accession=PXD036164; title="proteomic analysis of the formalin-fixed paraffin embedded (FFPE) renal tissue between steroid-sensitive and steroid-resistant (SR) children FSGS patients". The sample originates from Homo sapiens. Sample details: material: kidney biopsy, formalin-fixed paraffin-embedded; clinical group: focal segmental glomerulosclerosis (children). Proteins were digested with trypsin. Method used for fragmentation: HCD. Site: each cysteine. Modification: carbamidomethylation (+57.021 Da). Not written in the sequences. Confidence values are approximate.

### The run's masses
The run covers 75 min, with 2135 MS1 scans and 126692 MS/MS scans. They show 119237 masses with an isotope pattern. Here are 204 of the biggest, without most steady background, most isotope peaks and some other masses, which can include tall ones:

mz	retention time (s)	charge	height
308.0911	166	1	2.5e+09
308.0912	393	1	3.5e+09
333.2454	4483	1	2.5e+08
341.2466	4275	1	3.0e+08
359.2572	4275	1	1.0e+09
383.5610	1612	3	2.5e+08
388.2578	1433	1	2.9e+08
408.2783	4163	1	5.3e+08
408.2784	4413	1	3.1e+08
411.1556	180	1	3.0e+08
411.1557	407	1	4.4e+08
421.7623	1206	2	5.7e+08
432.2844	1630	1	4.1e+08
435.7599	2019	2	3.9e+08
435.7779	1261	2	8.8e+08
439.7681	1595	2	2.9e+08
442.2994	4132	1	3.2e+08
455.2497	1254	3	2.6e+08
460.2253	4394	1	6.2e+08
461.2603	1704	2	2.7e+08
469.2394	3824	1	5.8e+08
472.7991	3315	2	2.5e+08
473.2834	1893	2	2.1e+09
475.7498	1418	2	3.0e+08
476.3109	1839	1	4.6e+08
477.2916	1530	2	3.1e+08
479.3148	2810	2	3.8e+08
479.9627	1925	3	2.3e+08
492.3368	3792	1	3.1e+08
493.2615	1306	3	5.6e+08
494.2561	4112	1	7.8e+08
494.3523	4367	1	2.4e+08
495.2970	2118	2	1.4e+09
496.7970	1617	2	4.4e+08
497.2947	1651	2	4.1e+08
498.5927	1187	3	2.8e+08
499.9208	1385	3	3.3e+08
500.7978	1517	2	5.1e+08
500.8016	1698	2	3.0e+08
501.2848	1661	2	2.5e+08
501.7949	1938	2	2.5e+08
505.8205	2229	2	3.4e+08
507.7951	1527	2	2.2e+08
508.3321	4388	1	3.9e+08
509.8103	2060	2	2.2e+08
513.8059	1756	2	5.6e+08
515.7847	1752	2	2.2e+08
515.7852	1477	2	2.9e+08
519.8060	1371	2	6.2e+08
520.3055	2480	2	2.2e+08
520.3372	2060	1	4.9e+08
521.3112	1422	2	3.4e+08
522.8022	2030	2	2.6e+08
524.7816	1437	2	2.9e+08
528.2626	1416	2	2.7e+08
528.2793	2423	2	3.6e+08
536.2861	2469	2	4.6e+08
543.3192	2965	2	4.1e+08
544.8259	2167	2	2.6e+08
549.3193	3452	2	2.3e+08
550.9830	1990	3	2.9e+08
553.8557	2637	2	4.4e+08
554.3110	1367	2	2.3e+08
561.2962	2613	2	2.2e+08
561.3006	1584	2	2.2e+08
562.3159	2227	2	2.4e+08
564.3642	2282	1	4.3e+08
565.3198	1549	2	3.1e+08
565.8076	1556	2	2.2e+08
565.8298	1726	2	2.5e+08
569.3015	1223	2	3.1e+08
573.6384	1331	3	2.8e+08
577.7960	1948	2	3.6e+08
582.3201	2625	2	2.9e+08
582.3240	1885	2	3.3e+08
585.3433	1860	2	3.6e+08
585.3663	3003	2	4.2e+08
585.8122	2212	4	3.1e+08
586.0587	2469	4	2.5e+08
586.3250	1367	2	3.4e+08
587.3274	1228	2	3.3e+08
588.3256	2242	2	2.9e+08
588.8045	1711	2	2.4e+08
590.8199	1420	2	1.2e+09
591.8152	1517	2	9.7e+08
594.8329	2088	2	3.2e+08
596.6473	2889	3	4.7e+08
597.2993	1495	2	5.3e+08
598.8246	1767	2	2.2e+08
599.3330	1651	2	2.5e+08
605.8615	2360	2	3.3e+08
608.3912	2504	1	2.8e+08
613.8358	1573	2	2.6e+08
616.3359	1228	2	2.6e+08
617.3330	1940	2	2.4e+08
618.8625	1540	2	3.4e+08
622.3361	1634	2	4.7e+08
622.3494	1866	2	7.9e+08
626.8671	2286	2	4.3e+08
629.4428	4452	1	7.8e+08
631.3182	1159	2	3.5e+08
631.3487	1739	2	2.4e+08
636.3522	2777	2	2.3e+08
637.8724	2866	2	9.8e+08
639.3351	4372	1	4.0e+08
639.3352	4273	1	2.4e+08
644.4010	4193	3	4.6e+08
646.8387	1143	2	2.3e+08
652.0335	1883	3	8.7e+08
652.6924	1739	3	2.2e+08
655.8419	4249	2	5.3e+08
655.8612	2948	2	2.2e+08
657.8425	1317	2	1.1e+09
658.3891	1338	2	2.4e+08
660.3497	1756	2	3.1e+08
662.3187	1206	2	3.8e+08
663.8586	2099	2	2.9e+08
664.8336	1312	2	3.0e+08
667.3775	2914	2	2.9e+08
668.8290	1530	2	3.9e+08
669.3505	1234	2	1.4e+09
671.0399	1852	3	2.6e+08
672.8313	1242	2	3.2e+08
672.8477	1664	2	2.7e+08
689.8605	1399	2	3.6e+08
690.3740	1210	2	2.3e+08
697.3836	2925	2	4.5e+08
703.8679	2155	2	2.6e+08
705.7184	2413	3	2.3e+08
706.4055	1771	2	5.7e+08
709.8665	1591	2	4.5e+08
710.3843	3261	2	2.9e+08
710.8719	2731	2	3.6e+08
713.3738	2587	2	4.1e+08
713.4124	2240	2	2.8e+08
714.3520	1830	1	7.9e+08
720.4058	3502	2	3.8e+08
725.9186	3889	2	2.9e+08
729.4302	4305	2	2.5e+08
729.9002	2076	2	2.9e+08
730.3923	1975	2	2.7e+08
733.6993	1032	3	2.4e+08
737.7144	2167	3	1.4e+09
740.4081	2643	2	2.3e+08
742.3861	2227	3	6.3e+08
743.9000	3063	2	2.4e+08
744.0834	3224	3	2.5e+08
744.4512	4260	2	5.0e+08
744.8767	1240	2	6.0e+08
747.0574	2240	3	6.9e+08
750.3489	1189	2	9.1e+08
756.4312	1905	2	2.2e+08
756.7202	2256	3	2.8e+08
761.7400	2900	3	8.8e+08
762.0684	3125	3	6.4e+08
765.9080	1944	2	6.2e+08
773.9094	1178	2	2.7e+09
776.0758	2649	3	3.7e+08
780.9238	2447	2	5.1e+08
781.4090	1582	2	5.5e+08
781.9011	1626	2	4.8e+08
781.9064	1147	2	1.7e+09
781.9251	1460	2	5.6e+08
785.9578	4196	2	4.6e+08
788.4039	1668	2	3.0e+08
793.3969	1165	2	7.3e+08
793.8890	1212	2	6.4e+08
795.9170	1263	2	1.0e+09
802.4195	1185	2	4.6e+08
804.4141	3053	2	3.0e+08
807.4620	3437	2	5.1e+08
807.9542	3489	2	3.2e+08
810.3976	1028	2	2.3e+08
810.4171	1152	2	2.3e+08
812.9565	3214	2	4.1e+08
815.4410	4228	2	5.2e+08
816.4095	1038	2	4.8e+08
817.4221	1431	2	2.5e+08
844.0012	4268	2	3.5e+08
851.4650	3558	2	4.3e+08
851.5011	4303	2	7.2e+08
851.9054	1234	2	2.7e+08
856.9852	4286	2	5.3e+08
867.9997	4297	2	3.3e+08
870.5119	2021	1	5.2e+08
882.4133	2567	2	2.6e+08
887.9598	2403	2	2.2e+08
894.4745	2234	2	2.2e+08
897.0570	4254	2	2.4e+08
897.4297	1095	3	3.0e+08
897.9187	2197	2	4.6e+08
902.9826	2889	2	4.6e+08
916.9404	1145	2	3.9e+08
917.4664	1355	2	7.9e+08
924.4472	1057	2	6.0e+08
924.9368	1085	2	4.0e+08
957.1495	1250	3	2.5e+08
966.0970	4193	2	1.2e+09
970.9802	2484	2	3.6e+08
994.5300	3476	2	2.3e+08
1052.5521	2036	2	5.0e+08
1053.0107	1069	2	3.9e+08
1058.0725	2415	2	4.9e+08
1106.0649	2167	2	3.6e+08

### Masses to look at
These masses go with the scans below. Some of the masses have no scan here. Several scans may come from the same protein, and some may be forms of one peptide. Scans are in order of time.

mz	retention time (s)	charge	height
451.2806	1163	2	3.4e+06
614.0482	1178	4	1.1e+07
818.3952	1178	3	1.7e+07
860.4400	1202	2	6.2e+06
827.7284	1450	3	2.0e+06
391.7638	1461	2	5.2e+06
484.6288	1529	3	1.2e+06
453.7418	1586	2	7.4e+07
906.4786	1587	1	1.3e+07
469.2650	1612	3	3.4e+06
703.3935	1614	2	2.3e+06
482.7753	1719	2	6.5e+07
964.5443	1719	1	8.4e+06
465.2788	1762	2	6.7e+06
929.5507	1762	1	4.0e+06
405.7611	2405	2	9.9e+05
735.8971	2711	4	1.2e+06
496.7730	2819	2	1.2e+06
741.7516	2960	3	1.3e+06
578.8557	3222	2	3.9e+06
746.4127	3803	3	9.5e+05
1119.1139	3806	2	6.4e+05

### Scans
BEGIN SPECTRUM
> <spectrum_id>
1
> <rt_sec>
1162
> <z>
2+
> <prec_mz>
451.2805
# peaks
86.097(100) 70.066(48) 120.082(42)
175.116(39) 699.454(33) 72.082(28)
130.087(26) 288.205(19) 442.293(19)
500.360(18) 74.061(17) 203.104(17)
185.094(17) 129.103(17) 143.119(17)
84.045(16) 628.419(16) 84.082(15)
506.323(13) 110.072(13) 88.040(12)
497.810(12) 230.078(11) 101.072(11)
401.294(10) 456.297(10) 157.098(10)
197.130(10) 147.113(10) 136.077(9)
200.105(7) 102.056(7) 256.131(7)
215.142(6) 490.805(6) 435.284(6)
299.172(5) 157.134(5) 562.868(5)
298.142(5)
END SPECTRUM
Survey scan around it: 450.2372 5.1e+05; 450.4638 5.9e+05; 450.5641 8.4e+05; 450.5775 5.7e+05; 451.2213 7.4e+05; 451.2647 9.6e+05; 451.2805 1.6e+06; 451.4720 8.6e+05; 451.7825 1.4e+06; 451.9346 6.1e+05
Annotation: immonium V at 72.082; a1+ at 74.061; immonium Q-NH3 at 84.045; immonium L/I at 86.097; immonium Q at 101.072; b2-H2O+ at 185.094; internal AQ at 200.105; b2+ at 203.104; b3-H2O+ at 256.131; y2+ at 288.205; internal AQV at 299.172; y3+ at 401.294; y4+ at 500.360; y5+ at 628.419; y6+ at 699.454
Match: TTAQVLIR
Match confidence: 99%
Source protein: Aldo-keto reductase family 1 member B1 (AKR1B1, P15121) (or a close relative)

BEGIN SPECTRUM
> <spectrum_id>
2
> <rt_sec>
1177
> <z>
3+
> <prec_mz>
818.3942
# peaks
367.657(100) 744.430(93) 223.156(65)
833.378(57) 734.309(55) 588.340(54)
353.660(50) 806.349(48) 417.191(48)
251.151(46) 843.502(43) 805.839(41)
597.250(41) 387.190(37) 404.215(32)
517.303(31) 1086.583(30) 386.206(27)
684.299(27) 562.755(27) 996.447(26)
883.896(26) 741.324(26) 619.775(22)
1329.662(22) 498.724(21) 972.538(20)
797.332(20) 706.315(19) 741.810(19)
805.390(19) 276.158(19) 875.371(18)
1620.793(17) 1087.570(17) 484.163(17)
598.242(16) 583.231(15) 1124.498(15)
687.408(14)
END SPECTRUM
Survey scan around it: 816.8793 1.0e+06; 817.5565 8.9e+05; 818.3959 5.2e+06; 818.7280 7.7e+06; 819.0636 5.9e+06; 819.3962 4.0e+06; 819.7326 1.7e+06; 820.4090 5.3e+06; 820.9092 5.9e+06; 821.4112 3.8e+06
Annotation: a2+ at 223.156; b2+ at 251.151; y2+ at 276.158; b6++ at 367.657; y3-H2O+ at 386.206; y3-NH3+ at 387.190; y3+ at 404.215; b7++ at 417.191; internal DCAH at 484.163; b8++ at 498.724; y4+ at 517.303; b9++ at 562.755; y5+ at 588.340; b5+ at 597.250; b10++ at 619.775; b11++ at 684.299; y6+ at 687.408; a6+ at 706.315; b6+ at 734.309; b12++ at 741.324; y7+ at 744.430; b13-NH3++ at 797.332; b13++ at 805.839; b7+ at 833.378; y8+ at 843.502; b15-NH3++ at 875.371; b15++ at 883.896; y9+ at 972.538; b8+ at 996.447; y10+ at 1086.583; b9+ at 1124.498; y12+ at 1329.662; y14+ at 1620.793
Match: HIDCAHVYQNENEVGVAIQEK
Match confidence: 99%
Source protein: Aldo-keto reductase family 1 member B1 (AKR1B1, P15121)

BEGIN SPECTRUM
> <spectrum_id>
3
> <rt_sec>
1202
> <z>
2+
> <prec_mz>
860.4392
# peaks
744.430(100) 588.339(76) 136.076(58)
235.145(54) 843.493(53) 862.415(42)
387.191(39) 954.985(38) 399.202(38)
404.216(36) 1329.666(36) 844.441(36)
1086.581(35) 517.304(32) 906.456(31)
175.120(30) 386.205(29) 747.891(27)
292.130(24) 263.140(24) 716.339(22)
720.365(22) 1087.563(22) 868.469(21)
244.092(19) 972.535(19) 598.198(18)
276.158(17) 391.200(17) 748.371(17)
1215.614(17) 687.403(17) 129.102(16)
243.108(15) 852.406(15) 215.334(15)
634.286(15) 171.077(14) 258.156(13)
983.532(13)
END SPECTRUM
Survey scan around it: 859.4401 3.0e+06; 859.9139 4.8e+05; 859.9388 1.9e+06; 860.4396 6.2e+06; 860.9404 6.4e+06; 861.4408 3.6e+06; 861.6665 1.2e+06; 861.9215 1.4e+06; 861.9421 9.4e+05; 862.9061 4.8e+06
Compared with scan 2, the neutral mass is about 733.30 Da lighter. The peaks in common include scan 2's y4+, y5+, y6+, y7+, y8+, y9+, y10+ and y12+. Moved by the same mass: that scan's b9+ to 391.200 (b3+ here).
Annotation: y1-H2O+ at 129.102; immonium Y at 136.076; a2+ at 235.145; internal QN at 243.108; internal NE at 244.092; b2+ at 263.140; y2+ at 276.158; internal YQ at 292.130; y3-H2O+ at 386.205; y3-NH3+ at 387.191; b3+ at 391.200; y3+ at 404.216; y4+ at 517.304; y5+ at 588.339; b5+ at 634.286; y6+ at 687.403; y13-H2O++ at 720.365; y7+ at 744.430; y8+ at 843.493; y9+ at 972.535; y10+ at 1086.581; y11+ at 1215.614; y12+ at 1329.666
Match: VYQNENEVGVAIQEK
Match confidence: 99%
Source protein: Aldo-keto reductase family 1 member B1 (AKR1B1, P15121)

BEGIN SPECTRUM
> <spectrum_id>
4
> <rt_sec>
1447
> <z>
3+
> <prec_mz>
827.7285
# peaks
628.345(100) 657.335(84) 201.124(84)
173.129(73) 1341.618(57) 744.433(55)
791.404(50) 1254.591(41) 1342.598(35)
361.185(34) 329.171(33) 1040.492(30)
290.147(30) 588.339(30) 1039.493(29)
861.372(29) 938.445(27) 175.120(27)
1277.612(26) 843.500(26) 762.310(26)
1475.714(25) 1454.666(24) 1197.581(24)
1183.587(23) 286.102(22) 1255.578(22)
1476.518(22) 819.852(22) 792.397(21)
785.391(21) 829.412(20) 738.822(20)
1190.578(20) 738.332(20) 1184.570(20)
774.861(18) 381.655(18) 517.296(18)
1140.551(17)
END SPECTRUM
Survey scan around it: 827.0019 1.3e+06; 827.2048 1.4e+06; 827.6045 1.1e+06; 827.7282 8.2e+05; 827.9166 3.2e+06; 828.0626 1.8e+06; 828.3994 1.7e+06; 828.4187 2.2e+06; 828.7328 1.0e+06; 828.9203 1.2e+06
Annotation: b6++ at 381.655; y4+ at 517.296; y5+ at 588.339; y7+ at 744.433; b6+ at 762.310; b13++ at 819.852; y8+ at 843.500; b7+ at 861.372; b18++ at 1039.493
Match: [Formyl]-HIDCAHVYQNENEVGVAIQEK
Match confidence: 30%
Other possibilities: something else 70%
Source protein: Aldo-keto reductase family 1 member B1 (AKR1B1, P15121), if the peptide is right

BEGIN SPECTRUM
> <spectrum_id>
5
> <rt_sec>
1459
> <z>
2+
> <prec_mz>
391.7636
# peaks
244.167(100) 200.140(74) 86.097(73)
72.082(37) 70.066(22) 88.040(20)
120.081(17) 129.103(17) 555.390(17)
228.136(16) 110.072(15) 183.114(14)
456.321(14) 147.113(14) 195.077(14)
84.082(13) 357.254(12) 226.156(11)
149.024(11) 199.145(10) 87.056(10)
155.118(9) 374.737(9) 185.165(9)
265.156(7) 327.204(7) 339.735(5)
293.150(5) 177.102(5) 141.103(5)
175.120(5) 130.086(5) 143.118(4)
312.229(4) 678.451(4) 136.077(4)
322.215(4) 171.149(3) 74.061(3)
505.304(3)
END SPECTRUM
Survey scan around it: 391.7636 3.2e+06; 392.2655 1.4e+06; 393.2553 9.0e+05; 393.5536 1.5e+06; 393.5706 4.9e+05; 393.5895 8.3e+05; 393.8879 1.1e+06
Annotation: immonium P at 70.066; immonium V at 72.082; immonium K-NH3 at 84.082; immonium L/I at 86.097; a1+ at 87.056; y1-H2O+ at 129.103; y1-NH3+ at 130.086; y1+ at 147.113; internal VV-CO at 171.149; internal VV at 199.145; a2+ at 200.140; y2-H2O+ at 226.156; b2+ at 228.136; y2+ at 244.167; internal LVV at 312.229; b3+ at 327.204; y3+ at 357.254; y4+ at 456.321; y5+ at 555.390
Match: NLVVIPK
Match confidence: 99%
Source protein: Aldo-keto reductase family 1 member B1 (AKR1B1, P15121)

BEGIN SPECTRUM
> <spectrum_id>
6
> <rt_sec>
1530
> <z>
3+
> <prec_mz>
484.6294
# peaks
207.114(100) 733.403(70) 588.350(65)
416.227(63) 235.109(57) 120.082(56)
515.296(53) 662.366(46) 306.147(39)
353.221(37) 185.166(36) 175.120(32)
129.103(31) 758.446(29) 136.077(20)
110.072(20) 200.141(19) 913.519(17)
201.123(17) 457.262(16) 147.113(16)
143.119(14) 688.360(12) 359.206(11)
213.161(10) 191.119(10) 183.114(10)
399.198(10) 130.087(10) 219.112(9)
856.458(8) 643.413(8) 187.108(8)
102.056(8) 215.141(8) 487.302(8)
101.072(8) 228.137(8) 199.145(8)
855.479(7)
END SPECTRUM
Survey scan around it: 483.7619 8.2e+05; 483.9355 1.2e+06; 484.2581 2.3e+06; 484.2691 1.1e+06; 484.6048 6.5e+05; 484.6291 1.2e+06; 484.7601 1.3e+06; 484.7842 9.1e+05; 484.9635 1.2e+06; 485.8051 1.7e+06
Annotation: immonium E at 102.056; y1+ at 175.120; a2+ at 200.141; b2+ at 228.137; y8++ at 457.262; y6+ at 688.360; y8+ at 913.519
Match: NLVVIPKSVTPER
Match confidence: 90%
Source protein: Aldo-keto reductase family 1 member B1 (AKR1B1, P15121)
Likely interfering peptide: SFAFVGPSR, charge 2, m/z 484.26; its peaks: b2+ at 235.109; b3+ at 306.147; y3+ at 359.206; y4+ at 416.227; y5+ at 515.296; y6+ at 662.366; y7+ at 733.403

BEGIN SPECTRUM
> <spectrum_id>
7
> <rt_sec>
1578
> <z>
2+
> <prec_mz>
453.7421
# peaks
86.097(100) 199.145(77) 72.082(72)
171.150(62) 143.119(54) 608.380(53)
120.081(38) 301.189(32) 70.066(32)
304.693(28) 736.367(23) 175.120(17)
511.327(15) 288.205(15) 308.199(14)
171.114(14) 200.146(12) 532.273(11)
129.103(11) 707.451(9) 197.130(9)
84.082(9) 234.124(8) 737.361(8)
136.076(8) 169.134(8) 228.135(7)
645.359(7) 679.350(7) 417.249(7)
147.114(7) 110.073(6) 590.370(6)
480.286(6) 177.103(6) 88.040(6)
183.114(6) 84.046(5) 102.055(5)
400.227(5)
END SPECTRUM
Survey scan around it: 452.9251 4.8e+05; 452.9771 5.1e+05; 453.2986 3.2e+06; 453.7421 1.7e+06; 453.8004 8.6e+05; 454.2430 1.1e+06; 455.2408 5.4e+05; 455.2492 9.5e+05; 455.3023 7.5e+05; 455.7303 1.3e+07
Annotation: immonium E-H2O at 84.046; immonium L/I at 86.097; immonium D at 88.040; immonium E at 102.055; immonium F at 120.081; a2+ at 143.119; b2+ at 171.114; y1+ at 175.120; b3+ at 228.135; y2+ at 288.205; y3+ at 417.249; y4+ at 532.273; y5+ at 679.350; y6+ at 736.367
Match: GLGFDEIR
Match confidence: 99%
Source protein: Syntaxin-8 (STX8, Q9UNK0)
Likely interfering peptide: VVVPPLPGK, charge 2, m/z 453.30; its peaks: y1+ at 147.114; b2+ at 199.145; y3+ at 301.189; y5+ at 511.327; y6+ at 608.380; y7+ at 707.451

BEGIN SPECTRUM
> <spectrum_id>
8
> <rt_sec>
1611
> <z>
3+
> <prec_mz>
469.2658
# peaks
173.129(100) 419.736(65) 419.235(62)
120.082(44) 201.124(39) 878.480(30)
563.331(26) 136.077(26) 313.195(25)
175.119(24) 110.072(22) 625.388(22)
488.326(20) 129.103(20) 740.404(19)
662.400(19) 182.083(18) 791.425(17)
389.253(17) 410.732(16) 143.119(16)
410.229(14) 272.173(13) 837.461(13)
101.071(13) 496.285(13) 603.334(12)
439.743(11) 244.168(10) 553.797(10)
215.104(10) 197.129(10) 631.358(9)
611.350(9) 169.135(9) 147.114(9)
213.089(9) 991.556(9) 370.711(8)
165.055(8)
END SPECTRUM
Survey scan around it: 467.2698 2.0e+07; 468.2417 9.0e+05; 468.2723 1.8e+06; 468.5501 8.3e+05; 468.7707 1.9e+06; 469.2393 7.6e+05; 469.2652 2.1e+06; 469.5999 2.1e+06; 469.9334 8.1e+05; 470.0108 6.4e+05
Annotation: immonium Y at 136.077; a2+ at 173.129; y1+ at 175.119; b2+ at 201.124; y2+ at 272.173; y7++ at 439.743; y8++ at 496.285; y9++ at 553.797; y4+ at 563.331; y10++ at 603.334; y5+ at 662.400; y7+ at 878.480; y8+ at 991.556
Match: TVVDLSEVYKPR
Match confidence: 99%
Source protein: Coiled-coil domain-containing protein 93 (CCDC93, Q567U6)

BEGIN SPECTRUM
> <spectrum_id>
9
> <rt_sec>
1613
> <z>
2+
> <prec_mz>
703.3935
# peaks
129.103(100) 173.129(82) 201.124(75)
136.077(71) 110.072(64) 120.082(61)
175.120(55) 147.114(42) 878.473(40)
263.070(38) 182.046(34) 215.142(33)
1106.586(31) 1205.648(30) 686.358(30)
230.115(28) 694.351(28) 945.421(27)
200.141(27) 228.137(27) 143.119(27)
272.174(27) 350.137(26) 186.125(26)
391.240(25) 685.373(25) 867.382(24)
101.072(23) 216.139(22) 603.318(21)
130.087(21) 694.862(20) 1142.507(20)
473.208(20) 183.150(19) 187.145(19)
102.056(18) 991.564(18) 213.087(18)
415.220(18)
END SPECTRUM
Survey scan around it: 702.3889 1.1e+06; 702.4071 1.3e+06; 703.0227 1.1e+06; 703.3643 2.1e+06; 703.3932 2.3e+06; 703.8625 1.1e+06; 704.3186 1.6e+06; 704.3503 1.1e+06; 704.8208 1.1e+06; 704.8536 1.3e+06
The same neutral mass as scan 8, in a different charge state and at about the same time. Recurring here: that scan's b2+, y1+, y2+, y7+ and y8+.
Annotation: immonium E at 102.056; immonium Y at 136.077; a2+ at 173.129; y1+ at 175.120; b2+ at 201.124; y2+ at 272.174; b4+ at 415.220; parent-NH3++ at 694.862; y7+ at 878.473; y8+ at 991.564; y9+ at 1106.586; y10+ at 1205.648
Match: TVVDLSEVYKPR
Match confidence: 99%
Source protein: Coiled-coil domain-containing protein 93 (CCDC93, Q567U6)

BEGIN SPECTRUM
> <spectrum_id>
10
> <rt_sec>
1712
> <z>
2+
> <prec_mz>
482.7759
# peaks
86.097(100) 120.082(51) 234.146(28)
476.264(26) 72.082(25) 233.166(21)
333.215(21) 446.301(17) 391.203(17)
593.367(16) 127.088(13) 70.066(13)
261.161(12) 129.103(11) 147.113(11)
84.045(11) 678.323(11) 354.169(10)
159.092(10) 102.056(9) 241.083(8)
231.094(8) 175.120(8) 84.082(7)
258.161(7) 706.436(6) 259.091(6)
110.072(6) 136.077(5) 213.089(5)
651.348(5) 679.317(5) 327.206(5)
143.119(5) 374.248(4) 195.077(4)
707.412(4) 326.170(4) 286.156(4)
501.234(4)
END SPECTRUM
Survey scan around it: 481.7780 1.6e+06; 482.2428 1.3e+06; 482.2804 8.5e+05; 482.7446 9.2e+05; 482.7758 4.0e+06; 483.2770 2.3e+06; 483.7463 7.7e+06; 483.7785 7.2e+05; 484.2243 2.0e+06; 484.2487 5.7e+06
Annotation: immonium V at 72.082; immonium E-H2O at 84.045; immonium K-NH3 at 84.082; immonium L/I at 86.097; a1+ at 102.056; immonium F at 120.082; y1-H2O+ at 129.103; y1+ at 147.113; internal LF-CO at 233.166; y2+ at 234.146; b2-H2O+ at 241.083; b2+ at 259.091; internal LF at 261.161; y3+ at 333.215; b3-H2O+ at 354.169; internal LFI at 374.248; y4+ at 446.301; b4-H2O+ at 501.234; y5+ at 593.367
Match: EELFIVSK
Match confidence: 99%
Source protein: Aldo-keto reductase family 1 member B1 (AKR1B1, P15121)

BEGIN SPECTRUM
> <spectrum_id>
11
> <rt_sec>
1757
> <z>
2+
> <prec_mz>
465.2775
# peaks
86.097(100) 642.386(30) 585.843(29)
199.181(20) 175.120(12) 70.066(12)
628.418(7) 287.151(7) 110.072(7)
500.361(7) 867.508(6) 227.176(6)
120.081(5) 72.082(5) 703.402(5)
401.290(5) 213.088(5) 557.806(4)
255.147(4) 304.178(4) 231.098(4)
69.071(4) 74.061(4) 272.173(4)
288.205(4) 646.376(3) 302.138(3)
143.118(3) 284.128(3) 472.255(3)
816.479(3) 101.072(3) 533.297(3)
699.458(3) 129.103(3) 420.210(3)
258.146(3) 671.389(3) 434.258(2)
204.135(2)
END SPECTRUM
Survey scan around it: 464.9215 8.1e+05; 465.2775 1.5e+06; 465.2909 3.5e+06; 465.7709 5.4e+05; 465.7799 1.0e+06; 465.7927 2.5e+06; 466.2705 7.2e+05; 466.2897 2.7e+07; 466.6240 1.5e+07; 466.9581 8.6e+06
Relative to scan 1, the neutral mass is about 27.99 Da heavier. Shared peaks include that scan's y2+, y3+, y4+, y5+ and y6+. Moved by the same mass: that scan's b2+ to 231.098.
Annotation: immonium V at 72.082; immonium T at 74.061; immonium L/I at 86.097; immonium Q at 101.072; y1+ at 175.120; internal LI-CO at 199.181; b2-H2O+ at 213.088; internal LI at 227.176; b2+ at 231.098; b3-H2O+ at 284.128; y2+ at 288.205; b3+ at 302.138; y3+ at 401.290; y4+ at 500.361; y5+ at 628.418; y6+ at 699.458
Match: [Formyl]-TTAQVLIR
Match confidence: 85%
Other possibilities: something else 15%
Source protein: Aldo-keto reductase family 1 member B1 (AKR1B1, P15121) (or a close relative)

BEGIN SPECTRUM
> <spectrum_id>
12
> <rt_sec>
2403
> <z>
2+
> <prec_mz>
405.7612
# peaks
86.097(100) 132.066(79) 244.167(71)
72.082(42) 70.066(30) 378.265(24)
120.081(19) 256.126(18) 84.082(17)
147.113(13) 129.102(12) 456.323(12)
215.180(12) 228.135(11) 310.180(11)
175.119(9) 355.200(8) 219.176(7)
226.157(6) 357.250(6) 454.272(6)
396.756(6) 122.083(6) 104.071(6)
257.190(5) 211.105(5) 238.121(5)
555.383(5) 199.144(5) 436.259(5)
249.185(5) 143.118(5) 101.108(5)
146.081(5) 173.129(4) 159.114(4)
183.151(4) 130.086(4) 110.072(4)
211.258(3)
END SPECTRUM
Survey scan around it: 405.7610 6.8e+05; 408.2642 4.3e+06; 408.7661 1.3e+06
Compared with scan 5, this peptide measures about 28.00 Da heavier. The peaks in common include scan 5's y1+, y2+, y3+, y4+ and y5+. Shifted by that mass: scan 5's b2+ to 256.126, b3+ to 355.200.
Annotation: immonium P at 70.066; immonium V at 72.082; immonium K-NH3 at 84.082; immonium L/I at 86.097; immonium K at 101.108; y1-H2O+ at 129.102; y1-NH3+ at 130.086; y1+ at 147.113; internal VV at 199.144; y2-H2O+ at 226.157; a2+ at 228.135; b2-H2O+ at 238.121; y2+ at 244.167; b2+ at 256.126; b3+ at 355.200; y3+ at 357.250; parent-H2O++ at 396.756; b4-H2O+ at 436.259; b4+ at 454.272; y4+ at 456.323; y5+ at 555.383
Match: [Formyl]-NLVVIPK
Match confidence: 85%
Other possibilities: something else 15%
Source protein: Aldo-keto reductase family 1 member B1 (AKR1B1, P15121)

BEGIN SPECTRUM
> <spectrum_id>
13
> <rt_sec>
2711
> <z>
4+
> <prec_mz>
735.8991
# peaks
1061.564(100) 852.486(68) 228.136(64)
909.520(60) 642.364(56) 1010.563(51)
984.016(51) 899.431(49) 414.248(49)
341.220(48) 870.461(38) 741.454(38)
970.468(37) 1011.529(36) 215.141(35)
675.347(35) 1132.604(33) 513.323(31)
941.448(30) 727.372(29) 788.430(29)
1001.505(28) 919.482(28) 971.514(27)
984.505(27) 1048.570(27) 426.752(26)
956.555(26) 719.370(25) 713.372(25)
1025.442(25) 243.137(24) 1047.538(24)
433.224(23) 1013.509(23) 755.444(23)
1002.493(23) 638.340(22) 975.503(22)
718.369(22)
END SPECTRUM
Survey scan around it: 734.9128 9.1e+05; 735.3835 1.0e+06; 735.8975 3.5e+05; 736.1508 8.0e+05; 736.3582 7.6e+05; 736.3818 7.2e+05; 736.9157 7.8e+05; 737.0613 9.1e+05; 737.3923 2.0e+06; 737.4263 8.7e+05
Annotation: b3+ at 228.136; y4+ at 414.248; y8++ at 426.752; y5+ at 513.323; y6+ at 642.364; b13++ at 675.347; b8+ at 719.370; y7+ at 755.444; y8+ at 852.486; y9+ at 909.520; y10+ at 1010.563
Match: IGGAGSYIYEKPLAEGPQVTGPIEVPAAR
Match confidence: 90%
Source protein: Cysteine-rich protein 2 (CRIP2, P52943)

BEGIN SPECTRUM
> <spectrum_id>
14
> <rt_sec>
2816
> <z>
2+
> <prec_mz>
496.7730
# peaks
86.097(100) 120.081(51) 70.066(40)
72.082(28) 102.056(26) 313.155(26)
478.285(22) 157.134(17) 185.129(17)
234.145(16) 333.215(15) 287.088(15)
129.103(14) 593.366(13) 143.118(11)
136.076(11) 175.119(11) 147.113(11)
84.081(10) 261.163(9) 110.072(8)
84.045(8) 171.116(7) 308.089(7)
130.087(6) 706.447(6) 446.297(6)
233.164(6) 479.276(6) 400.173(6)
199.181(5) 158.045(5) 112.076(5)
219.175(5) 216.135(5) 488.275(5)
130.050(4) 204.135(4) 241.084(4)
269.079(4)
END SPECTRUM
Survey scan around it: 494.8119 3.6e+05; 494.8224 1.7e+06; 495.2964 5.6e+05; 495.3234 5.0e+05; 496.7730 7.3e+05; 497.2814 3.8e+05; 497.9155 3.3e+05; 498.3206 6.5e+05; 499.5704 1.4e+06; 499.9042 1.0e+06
Relative to scan 10, this peptide measures about 27.99 Da heavier. Shared peaks include that scan's y1+, y2+, y3+, y4+ and y5+. Shifted by that mass: scan 10's b2+ to 287.088.
Annotation: immonium V at 72.082; immonium E-H2O at 84.045; immonium K-NH3 at 84.081; immonium L/I at 86.097; immonium E at 102.056; immonium F at 120.081; y1-H2O+ at 129.103; a1+ at 130.050; y1-NH3+ at 130.087; y1+ at 147.113; b1+ at 158.045; y2-H2O+ at 216.135; y2+ at 234.145; b2-H2O+ at 269.079; b2+ at 287.088; y3+ at 333.215; b3+ at 400.173; y4+ at 446.297; y5+ at 593.366; y6+ at 706.447
Match: [Formyl]-EELFIVSK
Match confidence: 90%
Source protein: Aldo-keto reductase family 1 member B1 (AKR1B1, P15121)

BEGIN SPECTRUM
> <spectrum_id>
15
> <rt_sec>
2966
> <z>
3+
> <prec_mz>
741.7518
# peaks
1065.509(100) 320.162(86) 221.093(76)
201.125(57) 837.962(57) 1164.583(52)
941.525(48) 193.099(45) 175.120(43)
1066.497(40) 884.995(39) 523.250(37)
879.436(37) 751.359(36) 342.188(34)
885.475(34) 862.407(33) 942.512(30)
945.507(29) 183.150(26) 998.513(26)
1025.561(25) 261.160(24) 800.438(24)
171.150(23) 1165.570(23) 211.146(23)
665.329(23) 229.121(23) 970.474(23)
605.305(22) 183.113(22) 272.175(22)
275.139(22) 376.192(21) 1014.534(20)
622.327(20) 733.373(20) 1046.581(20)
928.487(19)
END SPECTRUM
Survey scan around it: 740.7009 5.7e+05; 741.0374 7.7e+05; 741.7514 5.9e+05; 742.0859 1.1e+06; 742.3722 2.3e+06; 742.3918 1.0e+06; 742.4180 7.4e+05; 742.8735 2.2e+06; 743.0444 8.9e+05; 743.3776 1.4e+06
Annotation: b3+ at 342.188; y17++ at 884.995; y18++ at 941.525; b18-NH3++ at 945.507; y10+ at 1025.561; y20++ at 1046.581
Match: MPILGLGTWK[Methyl]SPPGQVTEAVK
Match confidence: 30%
Other possibilities: something else 70%
Source protein: Aldo-keto reductase family 1 member B1 (AKR1B1, P15121), if the peptide is right

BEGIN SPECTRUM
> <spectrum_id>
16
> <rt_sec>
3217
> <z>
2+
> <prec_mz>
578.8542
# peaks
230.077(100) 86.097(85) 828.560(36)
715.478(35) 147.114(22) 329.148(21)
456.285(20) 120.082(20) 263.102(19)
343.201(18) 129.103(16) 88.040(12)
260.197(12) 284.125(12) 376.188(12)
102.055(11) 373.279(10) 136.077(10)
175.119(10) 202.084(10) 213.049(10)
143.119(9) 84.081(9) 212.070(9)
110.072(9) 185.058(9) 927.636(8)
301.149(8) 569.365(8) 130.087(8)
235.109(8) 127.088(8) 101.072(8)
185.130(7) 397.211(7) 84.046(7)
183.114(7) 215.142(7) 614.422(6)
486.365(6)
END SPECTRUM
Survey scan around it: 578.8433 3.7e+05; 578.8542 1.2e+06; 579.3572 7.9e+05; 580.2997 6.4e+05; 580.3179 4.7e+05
Annotation: immonium Q-NH3 at 84.046; immonium K-NH3 at 84.081; immonium L/I at 86.097; a1+ at 88.040; immonium Q at 101.072; y1-H2O+ at 129.103; y1-NH3+ at 130.087; y1+ at 147.114; a2+ at 202.084; b2-H2O+ at 212.070; b2-NH3+ at 213.049; internal LT at 215.142; b2+ at 230.077; y2+ at 260.197; a3+ at 301.149; b3+ at 329.148; internal LTQ at 343.201; y3+ at 373.279; internal LTQI at 456.285; y4+ at 486.365; y5+ at 614.422; y6+ at 715.478; y7+ at 828.560; y8+ at 927.636
Match: DNVLTQIILK
Match confidence: 99%
Source protein: Kynurenine formamidase (AFMID, Q63HM1)

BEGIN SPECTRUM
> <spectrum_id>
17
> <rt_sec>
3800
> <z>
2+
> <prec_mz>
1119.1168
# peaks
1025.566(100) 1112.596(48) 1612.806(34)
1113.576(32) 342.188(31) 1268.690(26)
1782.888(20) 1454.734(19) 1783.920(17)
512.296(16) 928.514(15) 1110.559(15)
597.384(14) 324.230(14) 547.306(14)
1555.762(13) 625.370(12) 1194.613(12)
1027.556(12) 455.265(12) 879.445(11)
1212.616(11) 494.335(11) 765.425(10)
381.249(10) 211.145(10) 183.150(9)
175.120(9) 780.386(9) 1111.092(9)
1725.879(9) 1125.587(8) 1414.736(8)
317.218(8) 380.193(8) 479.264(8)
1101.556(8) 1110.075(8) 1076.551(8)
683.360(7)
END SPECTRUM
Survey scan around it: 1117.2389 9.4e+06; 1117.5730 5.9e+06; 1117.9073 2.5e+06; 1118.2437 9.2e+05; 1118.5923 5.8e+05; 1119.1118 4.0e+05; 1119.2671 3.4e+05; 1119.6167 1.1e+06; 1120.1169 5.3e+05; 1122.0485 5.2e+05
Annotation: internal PI-CO at 183.150; internal PI at 211.145; y3+ at 317.218; internal PIL at 324.230; b3+ at 342.188; internal PPGQ at 380.193; internal PILG at 381.249; b4+ at 455.265; internal PPGQV at 479.264; internal PILGL at 494.335; b5+ at 512.296; y5+ at 547.306; b6+ at 625.370; b8-H2O+ at 765.425; y9+ at 928.514; y10+ at 1025.566; y11+ at 1112.596; b11-H2O+ at 1194.613; y12+ at 1268.690; y15+ at 1612.806
Match: MPILGLGTWK[Formyl]SPPGQVTEAVK
Match confidence: 90%
Source protein: Aldo-keto reductase family 1 member B1 (AKR1B1, P15121)

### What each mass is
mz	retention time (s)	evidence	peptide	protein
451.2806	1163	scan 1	TTAQVLIR	AKR1B1 (or a close relative)
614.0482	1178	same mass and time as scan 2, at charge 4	HIDCAHVYQNENEVGVAIQEK	AKR1B1
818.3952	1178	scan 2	HIDCAHVYQNENEVGVAIQEK	AKR1B1
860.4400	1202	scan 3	VYQNENEVGVAIQEK	AKR1B1
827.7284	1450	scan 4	[Formyl]-HIDCAHVYQNENEVGVAIQEK (only a guess)	AKR1B1, if the peptide is right
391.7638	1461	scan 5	NLVVIPK	AKR1B1
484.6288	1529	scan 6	NLVVIPKSVTPER	AKR1B1
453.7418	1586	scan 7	GLGFDEIR	STX8
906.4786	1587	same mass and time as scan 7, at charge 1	GLGFDEIR	STX8
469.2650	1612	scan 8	TVVDLSEVYKPR	CCDC93
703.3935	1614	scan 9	TVVDLSEVYKPR	CCDC93
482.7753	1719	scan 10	EELFIVSK	AKR1B1
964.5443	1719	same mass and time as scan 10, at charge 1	EELFIVSK	AKR1B1
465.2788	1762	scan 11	[Formyl]-TTAQVLIR	AKR1B1 (or a close relative)
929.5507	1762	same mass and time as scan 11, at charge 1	[Formyl]-TTAQVLIR	AKR1B1 (or a close relative)
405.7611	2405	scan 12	[Formyl]-NLVVIPK	AKR1B1
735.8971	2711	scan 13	IGGAGSYIYEKPLAEGPQVTGPIEVPAAR	CRIP2
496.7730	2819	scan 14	[Formyl]-EELFIVSK	AKR1B1
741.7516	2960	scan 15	MPILGLGTWK[Methyl]SPPGQVTEAVK (only a guess)	AKR1B1, if the peptide is right
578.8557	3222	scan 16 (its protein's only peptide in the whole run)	DNVLTQIILK	AFMID (rests on one peptide)
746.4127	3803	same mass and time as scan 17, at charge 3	MPILGLGTWK[Formyl]SPPGQVTEAVK	AKR1B1
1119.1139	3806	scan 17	MPILGLGTWK[Formyl]SPPGQVTEAVK	AKR1B1

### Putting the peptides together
- Scans 1, 2, 3, 5, 6, 10, 11, 12, 14 and 17: 7 peptides of Aldo-keto reductase family 1 member B1 (AKR1B1, P15121). These scans cover residues 13-33, 42-62, 71-78, 244-251 and 257-269 of its 316 residues. 1 of the peptides could also come from a close relative. Scans 4 and 15 may belong here too.